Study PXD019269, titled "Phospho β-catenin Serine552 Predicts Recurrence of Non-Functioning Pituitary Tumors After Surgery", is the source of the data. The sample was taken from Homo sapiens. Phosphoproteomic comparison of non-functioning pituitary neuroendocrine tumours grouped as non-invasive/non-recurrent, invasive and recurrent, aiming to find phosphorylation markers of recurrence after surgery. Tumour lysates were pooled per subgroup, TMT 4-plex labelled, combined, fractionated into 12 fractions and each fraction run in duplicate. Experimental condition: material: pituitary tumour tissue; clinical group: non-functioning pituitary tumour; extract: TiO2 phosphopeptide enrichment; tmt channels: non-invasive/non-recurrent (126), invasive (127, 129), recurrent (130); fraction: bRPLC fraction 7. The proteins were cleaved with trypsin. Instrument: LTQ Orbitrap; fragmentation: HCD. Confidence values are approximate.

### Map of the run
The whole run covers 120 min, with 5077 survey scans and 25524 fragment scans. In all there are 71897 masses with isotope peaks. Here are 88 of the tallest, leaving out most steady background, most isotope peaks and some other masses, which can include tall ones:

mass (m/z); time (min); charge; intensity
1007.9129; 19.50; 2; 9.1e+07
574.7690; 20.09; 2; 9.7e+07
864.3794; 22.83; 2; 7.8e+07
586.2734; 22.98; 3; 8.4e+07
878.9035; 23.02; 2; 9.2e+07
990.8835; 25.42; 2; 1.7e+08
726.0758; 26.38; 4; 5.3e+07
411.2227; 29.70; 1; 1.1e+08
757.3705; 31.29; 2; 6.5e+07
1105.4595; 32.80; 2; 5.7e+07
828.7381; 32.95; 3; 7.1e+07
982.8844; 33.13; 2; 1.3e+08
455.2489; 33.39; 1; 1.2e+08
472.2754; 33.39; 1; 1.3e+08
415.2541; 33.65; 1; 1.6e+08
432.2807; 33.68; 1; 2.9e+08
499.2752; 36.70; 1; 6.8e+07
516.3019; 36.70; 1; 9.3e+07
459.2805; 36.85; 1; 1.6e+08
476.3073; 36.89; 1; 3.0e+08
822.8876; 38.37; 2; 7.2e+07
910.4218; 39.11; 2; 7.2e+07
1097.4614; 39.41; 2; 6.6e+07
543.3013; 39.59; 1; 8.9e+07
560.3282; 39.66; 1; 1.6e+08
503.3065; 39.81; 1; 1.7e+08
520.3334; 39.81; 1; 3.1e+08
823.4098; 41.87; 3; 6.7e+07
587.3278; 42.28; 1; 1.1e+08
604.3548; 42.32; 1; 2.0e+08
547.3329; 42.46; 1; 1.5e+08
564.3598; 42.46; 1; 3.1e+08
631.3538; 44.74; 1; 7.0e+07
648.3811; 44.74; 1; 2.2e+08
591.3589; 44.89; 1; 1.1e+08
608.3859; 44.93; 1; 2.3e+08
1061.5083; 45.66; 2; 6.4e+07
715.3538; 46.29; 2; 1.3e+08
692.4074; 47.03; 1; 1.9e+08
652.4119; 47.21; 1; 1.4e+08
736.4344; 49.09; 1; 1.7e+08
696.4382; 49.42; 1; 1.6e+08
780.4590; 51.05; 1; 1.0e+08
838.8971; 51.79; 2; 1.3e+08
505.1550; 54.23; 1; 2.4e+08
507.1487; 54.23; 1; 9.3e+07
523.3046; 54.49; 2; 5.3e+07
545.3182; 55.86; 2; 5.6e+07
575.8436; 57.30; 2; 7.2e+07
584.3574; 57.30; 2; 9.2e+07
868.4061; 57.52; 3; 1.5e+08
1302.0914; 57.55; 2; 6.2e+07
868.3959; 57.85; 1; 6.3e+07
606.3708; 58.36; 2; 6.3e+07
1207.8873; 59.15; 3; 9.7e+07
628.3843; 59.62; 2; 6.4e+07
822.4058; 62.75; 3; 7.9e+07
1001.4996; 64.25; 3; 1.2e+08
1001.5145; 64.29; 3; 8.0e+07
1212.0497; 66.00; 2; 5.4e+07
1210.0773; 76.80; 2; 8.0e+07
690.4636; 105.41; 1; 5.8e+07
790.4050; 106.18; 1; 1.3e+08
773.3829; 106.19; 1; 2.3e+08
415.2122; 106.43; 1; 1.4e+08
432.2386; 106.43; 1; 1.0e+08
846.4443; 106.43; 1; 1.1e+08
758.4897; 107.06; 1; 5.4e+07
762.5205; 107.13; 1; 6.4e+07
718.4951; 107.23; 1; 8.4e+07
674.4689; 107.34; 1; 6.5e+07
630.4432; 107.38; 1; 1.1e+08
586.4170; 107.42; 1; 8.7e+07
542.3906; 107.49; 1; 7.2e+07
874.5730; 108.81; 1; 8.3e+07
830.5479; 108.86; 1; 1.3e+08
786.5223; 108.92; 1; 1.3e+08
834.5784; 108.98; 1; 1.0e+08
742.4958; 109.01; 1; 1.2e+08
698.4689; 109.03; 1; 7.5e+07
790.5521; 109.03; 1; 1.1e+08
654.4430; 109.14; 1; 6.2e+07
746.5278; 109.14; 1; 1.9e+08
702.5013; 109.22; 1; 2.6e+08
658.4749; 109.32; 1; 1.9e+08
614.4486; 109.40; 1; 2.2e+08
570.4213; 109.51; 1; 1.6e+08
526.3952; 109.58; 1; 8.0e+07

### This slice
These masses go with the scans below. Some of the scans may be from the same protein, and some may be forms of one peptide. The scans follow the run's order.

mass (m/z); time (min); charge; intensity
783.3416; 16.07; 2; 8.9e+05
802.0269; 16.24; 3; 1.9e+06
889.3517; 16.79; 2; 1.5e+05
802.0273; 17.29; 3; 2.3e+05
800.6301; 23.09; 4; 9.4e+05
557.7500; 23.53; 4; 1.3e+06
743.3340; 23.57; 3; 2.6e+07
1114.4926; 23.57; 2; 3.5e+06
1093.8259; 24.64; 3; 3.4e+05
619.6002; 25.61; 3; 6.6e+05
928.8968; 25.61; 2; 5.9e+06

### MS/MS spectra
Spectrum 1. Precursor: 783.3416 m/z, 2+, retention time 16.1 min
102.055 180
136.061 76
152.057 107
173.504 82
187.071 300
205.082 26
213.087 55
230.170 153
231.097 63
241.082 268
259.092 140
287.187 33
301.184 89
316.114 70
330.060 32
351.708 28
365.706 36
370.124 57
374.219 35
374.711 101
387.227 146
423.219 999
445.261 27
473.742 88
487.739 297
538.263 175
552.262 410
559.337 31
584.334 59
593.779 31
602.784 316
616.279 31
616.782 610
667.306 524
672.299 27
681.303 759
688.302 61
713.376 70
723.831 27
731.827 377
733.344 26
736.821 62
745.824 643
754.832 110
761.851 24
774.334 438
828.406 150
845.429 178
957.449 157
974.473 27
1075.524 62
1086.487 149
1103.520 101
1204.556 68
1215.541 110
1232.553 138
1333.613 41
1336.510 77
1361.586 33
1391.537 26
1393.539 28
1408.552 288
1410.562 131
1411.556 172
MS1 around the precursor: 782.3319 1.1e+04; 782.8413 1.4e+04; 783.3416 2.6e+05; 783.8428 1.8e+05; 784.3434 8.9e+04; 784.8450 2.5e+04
Call: [TMT6plex]-SQREDEEEEEG
Match confidence: 99%
Source protein: Secretogranin-1 (CHGB, P05060)
Identified fragments:
* 102.055 = immonium E
* 187.071 = y2-H2O
* 205.082 = y2
* 230.170 = whole tag
* 231.097 = int EE-CO
* 241.082 = int EE-H2O
* 259.092 = int EE
* 316.114 = y3-H2O
* 423.219 = b5++
* 445.261 = b2
* 487.739 = b6++
* 552.262 = b7++
* 584.334 = b3-NH3
* 616.782 = b8++
* 672.299 = b9-H2O++
* 681.303 = b9++
* 713.376 = b4-NH3
* 736.821 = b10-H2O++
* 745.824 = b10++
* 774.334 = precursor-H2O++
* 828.406 = b5-NH3
* 845.429 = b5
* 957.449 = b6-NH3
* 974.473 = b6
* 1075.524 = a7
* 1086.487 = b7-NH3
* 1103.520 = b7
* 1204.556 = a8
* 1215.541 = b8-NH3
* 1232.553 = b8

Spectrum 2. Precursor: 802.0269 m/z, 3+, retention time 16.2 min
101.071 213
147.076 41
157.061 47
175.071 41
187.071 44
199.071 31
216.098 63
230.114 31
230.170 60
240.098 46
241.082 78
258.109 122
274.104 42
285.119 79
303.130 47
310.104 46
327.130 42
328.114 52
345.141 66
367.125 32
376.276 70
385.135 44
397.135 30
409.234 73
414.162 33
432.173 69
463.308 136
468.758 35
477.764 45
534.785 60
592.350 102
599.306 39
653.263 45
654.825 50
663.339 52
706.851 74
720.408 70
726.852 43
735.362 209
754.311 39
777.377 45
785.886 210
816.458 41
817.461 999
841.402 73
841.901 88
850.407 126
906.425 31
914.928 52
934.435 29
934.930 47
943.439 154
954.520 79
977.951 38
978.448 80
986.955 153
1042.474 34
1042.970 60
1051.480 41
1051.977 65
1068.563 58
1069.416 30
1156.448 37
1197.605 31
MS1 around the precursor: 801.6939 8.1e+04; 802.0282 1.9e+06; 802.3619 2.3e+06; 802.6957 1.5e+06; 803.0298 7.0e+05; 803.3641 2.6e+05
Call: SSQESGEETGSQENHPQESK[TMT6plex]
Match confidence: 99%
Source protein: Secretogranin-1 (CHGB, P05060)
Identified fragments:
* 101.071 = immonium Q
* 147.076 = a2
* 157.061 = b2-H2O
* 175.071 = b2
* 187.071 = int GE
* 216.098 = int SQ
* 230.114 = int QE-CO
* 230.170 = whole tag
* 240.098 = int QE-H2O
* 258.109 = int QE
* 274.104 = int ESG
* 285.119 = b3-H2O
* 303.130 = b3
* 327.130 = int SQE-H2O
* 345.141 = int SQE
* 376.276 = y1
* 409.234 = y5++
* 414.162 = b4-H2O
* 432.173 = b4
* 463.308 = y2
* 468.758 = y6-H2O++
* 477.764 = y6++
* 534.785 = y7++
* 592.350 = y3
* 599.306 = y8++
* 654.825 = y9-NH3++
* 663.339 = y9++
* 706.851 = y10++
* 720.408 = y4
* 726.852 = y11-NH3++
* 735.362 = y11++
* 777.377 = y12-NH3++
* 785.886 = y12++
* 817.461 = y5
* 841.402 = y13-H2O++
* 841.901 = y13-NH3++
* 850.407 = y13++
* 914.928 = y14++
* 934.435 = y15-H2O++
* 934.930 = y15-NH3++
* 943.439 = y15++
* 954.520 = y6
* 977.951 = y16-H2O++
* 978.448 = y16-NH3++
* 986.955 = y16++
* 1042.474 = y17-H2O++
* 1042.970 = y17-NH3++
* 1051.480 = y17++
* 1051.977 = y17++ M+1
* 1068.563 = y7
* 1197.605 = y8

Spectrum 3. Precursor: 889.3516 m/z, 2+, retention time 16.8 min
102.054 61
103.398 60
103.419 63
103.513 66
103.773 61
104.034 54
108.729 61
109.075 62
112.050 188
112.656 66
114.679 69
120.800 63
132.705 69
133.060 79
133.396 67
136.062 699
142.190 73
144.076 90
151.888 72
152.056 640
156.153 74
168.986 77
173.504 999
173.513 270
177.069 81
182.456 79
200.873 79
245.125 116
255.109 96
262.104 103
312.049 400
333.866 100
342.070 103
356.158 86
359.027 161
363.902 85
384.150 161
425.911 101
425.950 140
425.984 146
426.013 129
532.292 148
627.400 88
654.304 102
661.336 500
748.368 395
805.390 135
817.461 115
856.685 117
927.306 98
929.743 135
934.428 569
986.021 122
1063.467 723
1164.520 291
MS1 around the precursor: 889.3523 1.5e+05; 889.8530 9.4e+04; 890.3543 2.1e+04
Call: [TMT6plex]-SSQESGEETGS[Phospho]QEN
Match confidence: 99%
Source protein: Secretogranin-1 (CHGB, P05060)
Identified fragments:
* 102.054 = immonium E
* 133.060 = y1
* 262.104 = y2
* 532.292 = b3
* 661.336 = b4
* 748.368 = b5
* 805.390 = b6
* 934.428 = b7
* 1063.467 = b8
* 1164.520 = b9

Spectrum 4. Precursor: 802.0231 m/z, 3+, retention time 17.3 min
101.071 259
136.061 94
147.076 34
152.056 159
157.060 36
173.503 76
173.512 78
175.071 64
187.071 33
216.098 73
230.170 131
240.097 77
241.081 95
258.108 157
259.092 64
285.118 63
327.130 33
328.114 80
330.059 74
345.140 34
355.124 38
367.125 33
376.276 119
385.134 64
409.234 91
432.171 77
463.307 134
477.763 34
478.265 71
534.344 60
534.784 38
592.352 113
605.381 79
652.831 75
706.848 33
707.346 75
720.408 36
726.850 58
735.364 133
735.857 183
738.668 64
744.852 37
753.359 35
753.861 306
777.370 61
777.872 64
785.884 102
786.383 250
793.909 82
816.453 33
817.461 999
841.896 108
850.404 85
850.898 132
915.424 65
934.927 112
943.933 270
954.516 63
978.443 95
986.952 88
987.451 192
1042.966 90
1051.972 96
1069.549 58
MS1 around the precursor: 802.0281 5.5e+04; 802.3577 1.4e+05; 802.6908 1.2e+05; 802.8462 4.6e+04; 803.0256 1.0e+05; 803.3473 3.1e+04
The same precursor as scan 2. Recurring here: that scan's y6, y6++, y7++, y10++, y11++, y12++, y13++ and y16++.
Call: SSQESGEETGSQENHPQESK[TMT6plex]
Match confidence: 90%
Source protein: Secretogranin-1 (CHGB, P05060)
Identified fragments:
* 101.071 = immonium Q
* 147.076 = a2
* 157.060 = b2-H2O
* 175.071 = b2
* 187.071 = int GE
* 216.098 = int SQ
* 230.170 = whole tag
* 240.097 = int QE-H2O
* 241.081 = int EE-H2O
* 258.108 = int QE
* 259.092 = int EE
* 285.118 = b3-H2O
* 327.130 = int SQE-H2O
* 345.140 = int SQE
* 376.276 = y1
* 409.234 = y5++
* 432.171 = b4
* 463.307 = y2
* 477.763 = y6++
* 534.784 = y7++
* 592.352 = y3
* 706.848 = y10++
* 720.408 = y4
* 726.850 = y11-NH3++
* 735.364 = y11++
* 777.370 = y12-NH3++
* 777.872 = y12-NH3++ M+1
* 785.884 = y12++
* 817.461 = y5
* 841.896 = y13-NH3++
* 850.404 = y13++
* 850.898 = y13++ M+1
* 934.927 = y15-NH3++
* 954.516 = y6
* 978.443 = y16-NH3++
* 986.952 = y16++
* 987.451 = y16++ M+1
* 1042.966 = y17-NH3++

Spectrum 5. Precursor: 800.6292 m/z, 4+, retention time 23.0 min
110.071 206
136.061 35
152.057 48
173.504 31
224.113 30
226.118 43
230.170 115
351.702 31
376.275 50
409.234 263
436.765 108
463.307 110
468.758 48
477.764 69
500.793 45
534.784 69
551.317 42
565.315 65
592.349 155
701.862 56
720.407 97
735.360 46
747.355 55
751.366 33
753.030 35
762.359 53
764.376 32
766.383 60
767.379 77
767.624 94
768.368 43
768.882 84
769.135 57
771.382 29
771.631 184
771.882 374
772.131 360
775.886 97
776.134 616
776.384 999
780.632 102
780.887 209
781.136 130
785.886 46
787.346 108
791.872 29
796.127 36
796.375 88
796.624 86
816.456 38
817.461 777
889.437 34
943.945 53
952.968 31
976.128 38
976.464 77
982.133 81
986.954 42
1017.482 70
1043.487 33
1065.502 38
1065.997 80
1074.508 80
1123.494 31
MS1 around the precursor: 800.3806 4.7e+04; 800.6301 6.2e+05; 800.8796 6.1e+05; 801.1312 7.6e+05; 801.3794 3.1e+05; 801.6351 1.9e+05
Compared with scan 2, this peptide measures about 795.43 Da heavier. Shared peaks include that scan's y4, y5, y5++, y6++, y7++, y11++, y12++ and y16++.
Call: [TMT6plex]-EK[TMT6plex]SS[Phospho]QESGEETGSQENHPQESK[TMT6plex]
Match confidence: 55%
Alternative assignments: [TMT6plex]-EK[TMT6plex]S[Phospho]SQESGEETGSQENHPQESK[TMT6plex] (prob. 45%)
Source protein: Secretogranin-1 (CHGB, P05060)
Identified fragments, taking the likeliest candidate:
* 110.071 = immonium H
* 226.118 = int PQ
* 230.170 = whole tag
* 351.702 = y4-H2O++
* 376.275 = y1
* 409.234 = y5++
* 436.765 = b4-H3PO4++
* 463.307 = y2
* 468.758 = y6-H2O++
* 477.764 = y6++
* 500.793 = b5-H3PO4++
* 534.784 = y7++
* 565.315 = b6-H3PO4++
* 592.349 = y3
* 701.862 = b9-H3PO4++
* 720.407 = y4
* 735.360 = y11++
* 766.383 = b10-H3PO4++
* 776.134 = precursor-H3PO4++++
* 776.384 = precursor-H3PO4++++ M+1
* 785.886 = y12++
* 796.127 = precursor-H2O++++
* 796.375 = precursor-NH3++++
* 796.624 = precursor-NH3++++ M+1
* 817.461 = y5
* 952.968 = b14-H3PO4++
* 986.954 = y16++
* 1017.482 = b15-H3PO4++
* 1074.508 = b16-H3PO4++
* 1123.494 = b16++

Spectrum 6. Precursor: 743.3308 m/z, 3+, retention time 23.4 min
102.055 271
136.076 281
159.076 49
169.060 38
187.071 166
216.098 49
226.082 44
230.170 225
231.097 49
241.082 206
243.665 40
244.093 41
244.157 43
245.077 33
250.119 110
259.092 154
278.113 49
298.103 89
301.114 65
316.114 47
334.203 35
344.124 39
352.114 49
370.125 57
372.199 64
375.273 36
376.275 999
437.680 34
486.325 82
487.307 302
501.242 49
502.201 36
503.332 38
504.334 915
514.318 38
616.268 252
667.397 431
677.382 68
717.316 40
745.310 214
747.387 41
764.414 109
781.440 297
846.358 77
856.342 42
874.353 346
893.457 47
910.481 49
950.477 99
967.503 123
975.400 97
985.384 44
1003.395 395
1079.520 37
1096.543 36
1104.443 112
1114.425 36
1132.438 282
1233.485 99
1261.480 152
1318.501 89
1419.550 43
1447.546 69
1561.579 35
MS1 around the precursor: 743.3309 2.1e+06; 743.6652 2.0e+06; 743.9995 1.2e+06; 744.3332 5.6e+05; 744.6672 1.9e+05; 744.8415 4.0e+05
Call: SQREDEEEEEGENYQK[TMT6plex]
Match confidence: 99%
Source protein: Secretogranin-1 (CHGB, P05060)
Identified fragments:
* 102.055 = immonium E
* 136.076 = immonium Y
* 159.076 = int EG-CO
* 169.060 = int EG-H2O
* 187.071 = int EG
* 216.098 = b2
* 226.082 = int EN-H2O
* 230.170 = whole tag
* 231.097 = int EE-CO
* 241.082 = int EE-H2O
* 244.093 = int EN
* 244.157 = y2-NH3++
* 245.077 = int ED
* 250.119 = int NY-CO
* 259.092 = int EE
* 278.113 = int NY
* 298.103 = int EEG-H2O
* 301.114 = int GEN
* 316.114 = int EEG
* 334.203 = y3++
* 372.199 = b3
* 376.275 = y1
* 437.680 = b7++
* 486.325 = y2-H2O
* 487.307 = y2-NH3
* 501.242 = b4
* 502.201 = b8++
* 504.334 = y2
* 616.268 = b5
* 667.397 = y3
* 717.316 = a6
* 745.310 = b6
* 764.414 = y4-NH3
* 781.440 = y4
* 846.358 = a7
* 856.342 = b7-H2O
* 874.353 = b7
* 893.457 = y5-NH3
* 910.481 = y5
* 950.477 = y6-NH3
* 967.503 = y6
* 975.400 = a8
* 985.384 = b8-H2O
* 1003.395 = b8
* 1079.520 = y7-NH3
* 1096.543 = y7
* 1104.443 = a9
* 1114.425 = b9-H2O
* 1132.438 = b9
* 1233.485 = a10
* 1261.480 = b10
* 1318.501 = b11
* 1419.550 = a12
* 1447.546 = b12
* 1561.579 = b13

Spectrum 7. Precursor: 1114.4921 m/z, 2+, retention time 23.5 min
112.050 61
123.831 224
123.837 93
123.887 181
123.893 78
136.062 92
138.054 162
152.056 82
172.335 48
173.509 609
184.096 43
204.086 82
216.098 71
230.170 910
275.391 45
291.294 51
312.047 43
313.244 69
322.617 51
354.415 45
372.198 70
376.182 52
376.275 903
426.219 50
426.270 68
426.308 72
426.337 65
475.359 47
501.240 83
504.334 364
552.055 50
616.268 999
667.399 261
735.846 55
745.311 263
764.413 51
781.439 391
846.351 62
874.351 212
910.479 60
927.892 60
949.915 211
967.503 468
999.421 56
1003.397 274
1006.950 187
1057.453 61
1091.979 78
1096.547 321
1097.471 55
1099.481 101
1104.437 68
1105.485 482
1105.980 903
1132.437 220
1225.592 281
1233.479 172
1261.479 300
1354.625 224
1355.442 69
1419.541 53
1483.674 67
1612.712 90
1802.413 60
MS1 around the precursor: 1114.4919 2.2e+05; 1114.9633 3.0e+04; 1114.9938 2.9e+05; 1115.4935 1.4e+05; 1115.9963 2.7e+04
Same neutral mass as scan 6, in a different charge state and at about the same time. Shared peaks include that scan's b10, y1, y2, y3, y4, y5, y6 and y7.
Call: SQREDEEEEEGENYQK[TMT6plex]
Match confidence: 99%
Source protein: Secretogranin-1 (CHGB, P05060)
Identified fragments:
* 216.098 = b2
* 230.170 = whole tag
* 372.198 = b3
* 376.275 = y1
* 501.240 = b4
* 504.334 = y2
* 616.268 = b5
* 667.399 = y3
* 745.311 = b6
* 764.413 = y4-NH3
* 781.439 = y4
* 874.351 = b7
* 910.479 = y5
* 967.503 = y6
* 1003.397 = b8
* 1006.950 = y14++
* 1096.547 = y7
* 1104.437 = a9
* 1105.485 = precursor-H2O++
* 1105.980 = precursor-NH3++
* 1132.437 = b9
* 1225.592 = y8
* 1233.479 = a10
* 1261.479 = b10
* 1354.625 = y9
* 1483.674 = y10
* 1612.712 = y11

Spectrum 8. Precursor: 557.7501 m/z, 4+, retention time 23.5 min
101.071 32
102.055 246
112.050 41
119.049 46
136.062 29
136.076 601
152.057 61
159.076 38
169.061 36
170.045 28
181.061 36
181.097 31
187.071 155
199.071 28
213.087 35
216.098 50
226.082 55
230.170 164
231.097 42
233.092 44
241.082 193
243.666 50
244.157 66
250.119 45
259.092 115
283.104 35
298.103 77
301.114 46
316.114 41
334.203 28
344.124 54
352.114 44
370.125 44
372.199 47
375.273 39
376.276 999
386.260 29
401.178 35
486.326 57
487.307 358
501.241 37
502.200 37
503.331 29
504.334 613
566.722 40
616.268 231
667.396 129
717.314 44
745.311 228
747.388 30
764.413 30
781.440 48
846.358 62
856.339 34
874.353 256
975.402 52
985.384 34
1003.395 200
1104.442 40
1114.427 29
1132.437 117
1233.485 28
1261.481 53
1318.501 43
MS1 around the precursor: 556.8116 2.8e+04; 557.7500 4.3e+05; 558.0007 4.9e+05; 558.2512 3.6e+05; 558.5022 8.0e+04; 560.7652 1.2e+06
The same neutral mass as scan 6, at another charge and at about the same time. The peaks in common include that scan's b9, b10, b11, y1, y2, y3, y3++ and y4.
Call: SQREDEEEEEGENYQK[TMT6plex]
Match confidence: 99%
Source protein: Secretogranin-1 (CHGB, P05060)
Identified fragments:
* 101.071 = immonium Q
* 102.055 = immonium E
* 136.076 = immonium Y
* 159.076 = int EG-CO
* 169.061 = int EG-H2O
* 187.071 = int EG
* 199.071 = b2-NH3
* 216.098 = b2
* 230.170 = whole tag
* 231.097 = int EE-CO
* 241.082 = int EE-H2O
* 244.157 = y2-NH3++
* 259.092 = int EE
* 283.104 = int GEN-H2O
* 298.103 = int EEG-H2O
* 301.114 = int GEN
* 316.114 = int EEG
* 334.203 = y3++
* 372.199 = b3
* 376.276 = y1
* 401.178 = int RED
* 486.326 = y2-H2O
* 487.307 = y2-NH3
* 501.241 = b4
* 502.200 = b8++
* 504.334 = y2
* 566.722 = b9++
* 616.268 = b5
* 667.396 = y3
* 717.314 = a6
* 745.311 = b6
* 764.413 = y4-NH3
* 781.440 = y4
* 846.358 = a7
* 856.339 = b7-H2O
* 874.353 = b7
* 975.402 = a8
* 985.384 = b8-H2O
* 1003.395 = b8
* 1104.442 = a9
* 1114.427 = b9-H2O
* 1132.437 = b9
* 1233.485 = a10
* 1261.481 = b10
* 1318.501 = b11

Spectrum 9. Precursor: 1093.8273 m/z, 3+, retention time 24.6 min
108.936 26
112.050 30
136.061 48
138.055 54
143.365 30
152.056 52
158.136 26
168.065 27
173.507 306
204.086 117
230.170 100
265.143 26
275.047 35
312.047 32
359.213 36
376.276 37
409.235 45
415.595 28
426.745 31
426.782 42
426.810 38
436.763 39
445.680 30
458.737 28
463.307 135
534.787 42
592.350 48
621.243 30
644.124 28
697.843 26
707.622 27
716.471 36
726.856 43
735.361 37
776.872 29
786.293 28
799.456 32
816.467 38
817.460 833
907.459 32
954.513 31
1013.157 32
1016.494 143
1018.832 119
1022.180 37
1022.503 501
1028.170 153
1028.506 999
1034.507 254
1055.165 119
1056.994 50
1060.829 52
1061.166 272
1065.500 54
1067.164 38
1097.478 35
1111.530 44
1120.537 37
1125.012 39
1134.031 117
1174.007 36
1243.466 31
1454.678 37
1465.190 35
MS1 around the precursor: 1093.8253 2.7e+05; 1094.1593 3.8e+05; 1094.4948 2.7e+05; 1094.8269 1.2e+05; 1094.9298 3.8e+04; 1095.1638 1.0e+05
Call: [TMT6plex]-EK[TMT6plex]SS[Phospho]QESGEETGS[Phospho]QENHPQESK[TMT6plex]
Match confidence: 20%
Alternative assignments: [TMT6plex]-EK[TMT6plex]S[Phospho]SQESGEETGS[Phospho]QENHPQESK[TMT6plex] (prob. 20%); [TMT6plex]-EK[TMT6plex]SS[Phospho]QESGEET[Phospho]GSQENHPQESK[TMT6plex] (prob. 15%); [TMT6plex]-EK[TMT6plex]S[Phospho]SQESGEET[Phospho]GSQENHPQESK[TMT6plex] (prob. 10%)
Source protein: Secretogranin-1 (CHGB, P05060), if the peptide is right
Identified fragments, taking the likeliest candidate:
* 230.170 = whole tag
* 359.213 = b1
* 376.276 = y1
* 409.235 = y5++
* 436.763 = b4-H3PO4++
* 463.307 = y2
* 534.787 = y7++
* 592.350 = y3
* 697.843 = y10-H3PO4++
* 716.471 = b2
* 799.456 = y5-H2O
* 817.460 = y5
* 954.513 = y6
* 1061.166 = precursor-H3PO4+++

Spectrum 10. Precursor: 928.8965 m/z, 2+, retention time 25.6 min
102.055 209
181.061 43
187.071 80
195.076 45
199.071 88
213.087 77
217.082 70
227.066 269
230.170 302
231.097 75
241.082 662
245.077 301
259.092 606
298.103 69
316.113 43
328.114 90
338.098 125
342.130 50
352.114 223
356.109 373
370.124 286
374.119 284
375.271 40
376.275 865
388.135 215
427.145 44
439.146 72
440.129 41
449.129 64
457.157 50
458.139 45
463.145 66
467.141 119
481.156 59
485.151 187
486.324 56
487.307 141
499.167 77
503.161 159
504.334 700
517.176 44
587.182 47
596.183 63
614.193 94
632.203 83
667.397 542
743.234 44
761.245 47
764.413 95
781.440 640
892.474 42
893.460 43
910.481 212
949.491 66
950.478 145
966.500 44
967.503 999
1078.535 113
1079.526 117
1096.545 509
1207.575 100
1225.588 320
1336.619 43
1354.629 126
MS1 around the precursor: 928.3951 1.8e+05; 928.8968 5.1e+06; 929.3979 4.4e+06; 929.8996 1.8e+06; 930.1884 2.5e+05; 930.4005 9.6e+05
Compared with scan 7, this peptide measures about 371.19 Da lighter. Shared peaks include that scan's y2, y3, y4, y5, y6, y7, y8 and y9. Moved by the same mass: scan 7's b5 to 245.077 (b2 here), b6 to 374.119 (b3 here), b7 to 503.161 (b4 here), b8 to 632.203 (b5 here), b9 to 761.245 (b6 here).
Call: EDEEEEEGENYQK[TMT6plex]
Match confidence: 99%
Source protein: Secretogranin-1 (CHGB, P05060)
Identified fragments:
* 102.055 = a1
* 187.071 = int EG
* 217.082 = a2
* 227.066 = b2-H2O
* 230.170 = whole tag
* 231.097 = int EE-CO
* 241.082 = int EE-H2O
* 245.077 = b2
* 259.092 = int EE
* 298.103 = int EEG-H2O
* 316.113 = int EEG
* 356.109 = b3-H2O
* 370.124 = int EEE-H2O
* 374.119 = b3
* 376.275 = y1
* 388.135 = int EEE
* 485.151 = b4-H2O
* 486.324 = y2-H2O
* 487.307 = y2-NH3
* 503.161 = b4
* 504.334 = y2
* 517.176 = int EEEE
* 614.193 = b5-H2O
* 632.203 = b5
* 667.397 = y3
* 743.234 = b6-H2O
* 761.245 = b6
* 764.413 = y4-NH3
* 781.440 = y4
* 892.474 = y5-H2O
* 893.460 = y5-NH3
* 910.481 = y5
* 949.491 = y6-H2O
* 950.478 = y6-NH3
* 967.503 = y6
* 1078.535 = y7-H2O
* 1079.526 = y7-NH3
* 1096.545 = y7
* 1207.575 = y8-H2O
* 1225.588 = y8
* 1336.619 = y9-H2O
* 1354.629 = y9

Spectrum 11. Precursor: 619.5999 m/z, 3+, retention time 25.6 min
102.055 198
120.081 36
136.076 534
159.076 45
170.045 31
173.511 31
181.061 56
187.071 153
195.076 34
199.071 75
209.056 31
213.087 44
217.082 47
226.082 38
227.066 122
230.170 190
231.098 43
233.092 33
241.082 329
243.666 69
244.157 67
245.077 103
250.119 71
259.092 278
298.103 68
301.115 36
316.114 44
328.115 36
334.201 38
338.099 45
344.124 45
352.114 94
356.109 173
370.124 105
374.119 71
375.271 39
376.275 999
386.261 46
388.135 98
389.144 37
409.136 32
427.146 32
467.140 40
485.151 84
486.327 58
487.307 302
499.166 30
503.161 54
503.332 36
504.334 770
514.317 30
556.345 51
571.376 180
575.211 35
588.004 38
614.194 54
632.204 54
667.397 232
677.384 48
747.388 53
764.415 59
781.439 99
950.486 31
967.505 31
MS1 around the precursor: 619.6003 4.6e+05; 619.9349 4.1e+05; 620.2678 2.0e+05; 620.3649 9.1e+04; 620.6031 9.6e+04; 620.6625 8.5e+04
Same neutral mass as scan 10, in a different charge state and at about the same time. Shared peaks include that scan's b3, b4, b5, y1, y2, y3, y4 and y6.
Call: EDEEEEEGENYQK[TMT6plex]
Match confidence: 99%
Source protein: Secretogranin-1 (CHGB, P05060)
Identified fragments:
* 102.055 = a1
* 136.076 = immonium Y
* 159.076 = int EG-CO
* 187.071 = int EG
* 217.082 = a2
* 227.066 = b2-H2O
* 230.170 = whole tag
* 231.098 = int EE-CO
* 241.082 = int EE-H2O
* 244.157 = y2-NH3++
* 245.077 = b2
* 259.092 = int EE
* 298.103 = int EEG-H2O
* 301.115 = int GEN
* 316.114 = int EEG
* 334.201 = y3++
* 356.109 = b3-H2O
* 370.124 = int EEE-H2O
* 374.119 = b3
* 376.275 = y1
* 388.135 = int EEE
* 485.151 = b4-H2O
* 486.327 = y2-H2O
* 487.307 = y2-NH3
* 503.161 = b4
* 504.334 = y2
* 614.194 = b5-H2O
* 632.204 = b5
* 667.397 = y3
* 764.415 = y4-NH3
* 781.439 = y4
* 950.486 = y6-NH3
* 967.505 = y6

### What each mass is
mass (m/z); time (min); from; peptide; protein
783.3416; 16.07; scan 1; [TMT6plex]-SQREDEEEEEG; CHGB
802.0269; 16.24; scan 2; SSQESGEETGSQENHPQESK[TMT6plex]; CHGB
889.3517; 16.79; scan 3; [TMT6plex]-SSQESGEETGS[Phospho]QEN; CHGB
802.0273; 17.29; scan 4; SSQESGEETGSQENHPQESK[TMT6plex]; CHGB
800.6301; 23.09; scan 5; [TMT6plex]-EK[TMT6plex]SS[Phospho]QESGEETGSQENHPQESK[TMT6plex] (site uncertain); CHGB
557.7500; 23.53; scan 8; SQREDEEEEEGENYQK[TMT6plex]; CHGB
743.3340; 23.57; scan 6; SQREDEEEEEGENYQK[TMT6plex]; CHGB
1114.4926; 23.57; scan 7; SQREDEEEEEGENYQK[TMT6plex]; CHGB
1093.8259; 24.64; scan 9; [TMT6plex]-EK[TMT6plex]SS[Phospho]QESGEETGS[Phospho]QENHPQESK[TMT6plex] (only a guess); CHGB, if the peptide is right
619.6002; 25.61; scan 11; EDEEEEEGENYQK[TMT6plex]; CHGB
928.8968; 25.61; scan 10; EDEEEEEGENYQK[TMT6plex]; CHGB

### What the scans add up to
- Scans 1, 2, 3, 4, 5, 6, 7, 8, 10 and 11: 6 peptides of Secretogranin-1 (CHGB, P05060). These scans cover residues 160-175 and 233-254 of its 677 residues. Scan 9 may belong here too.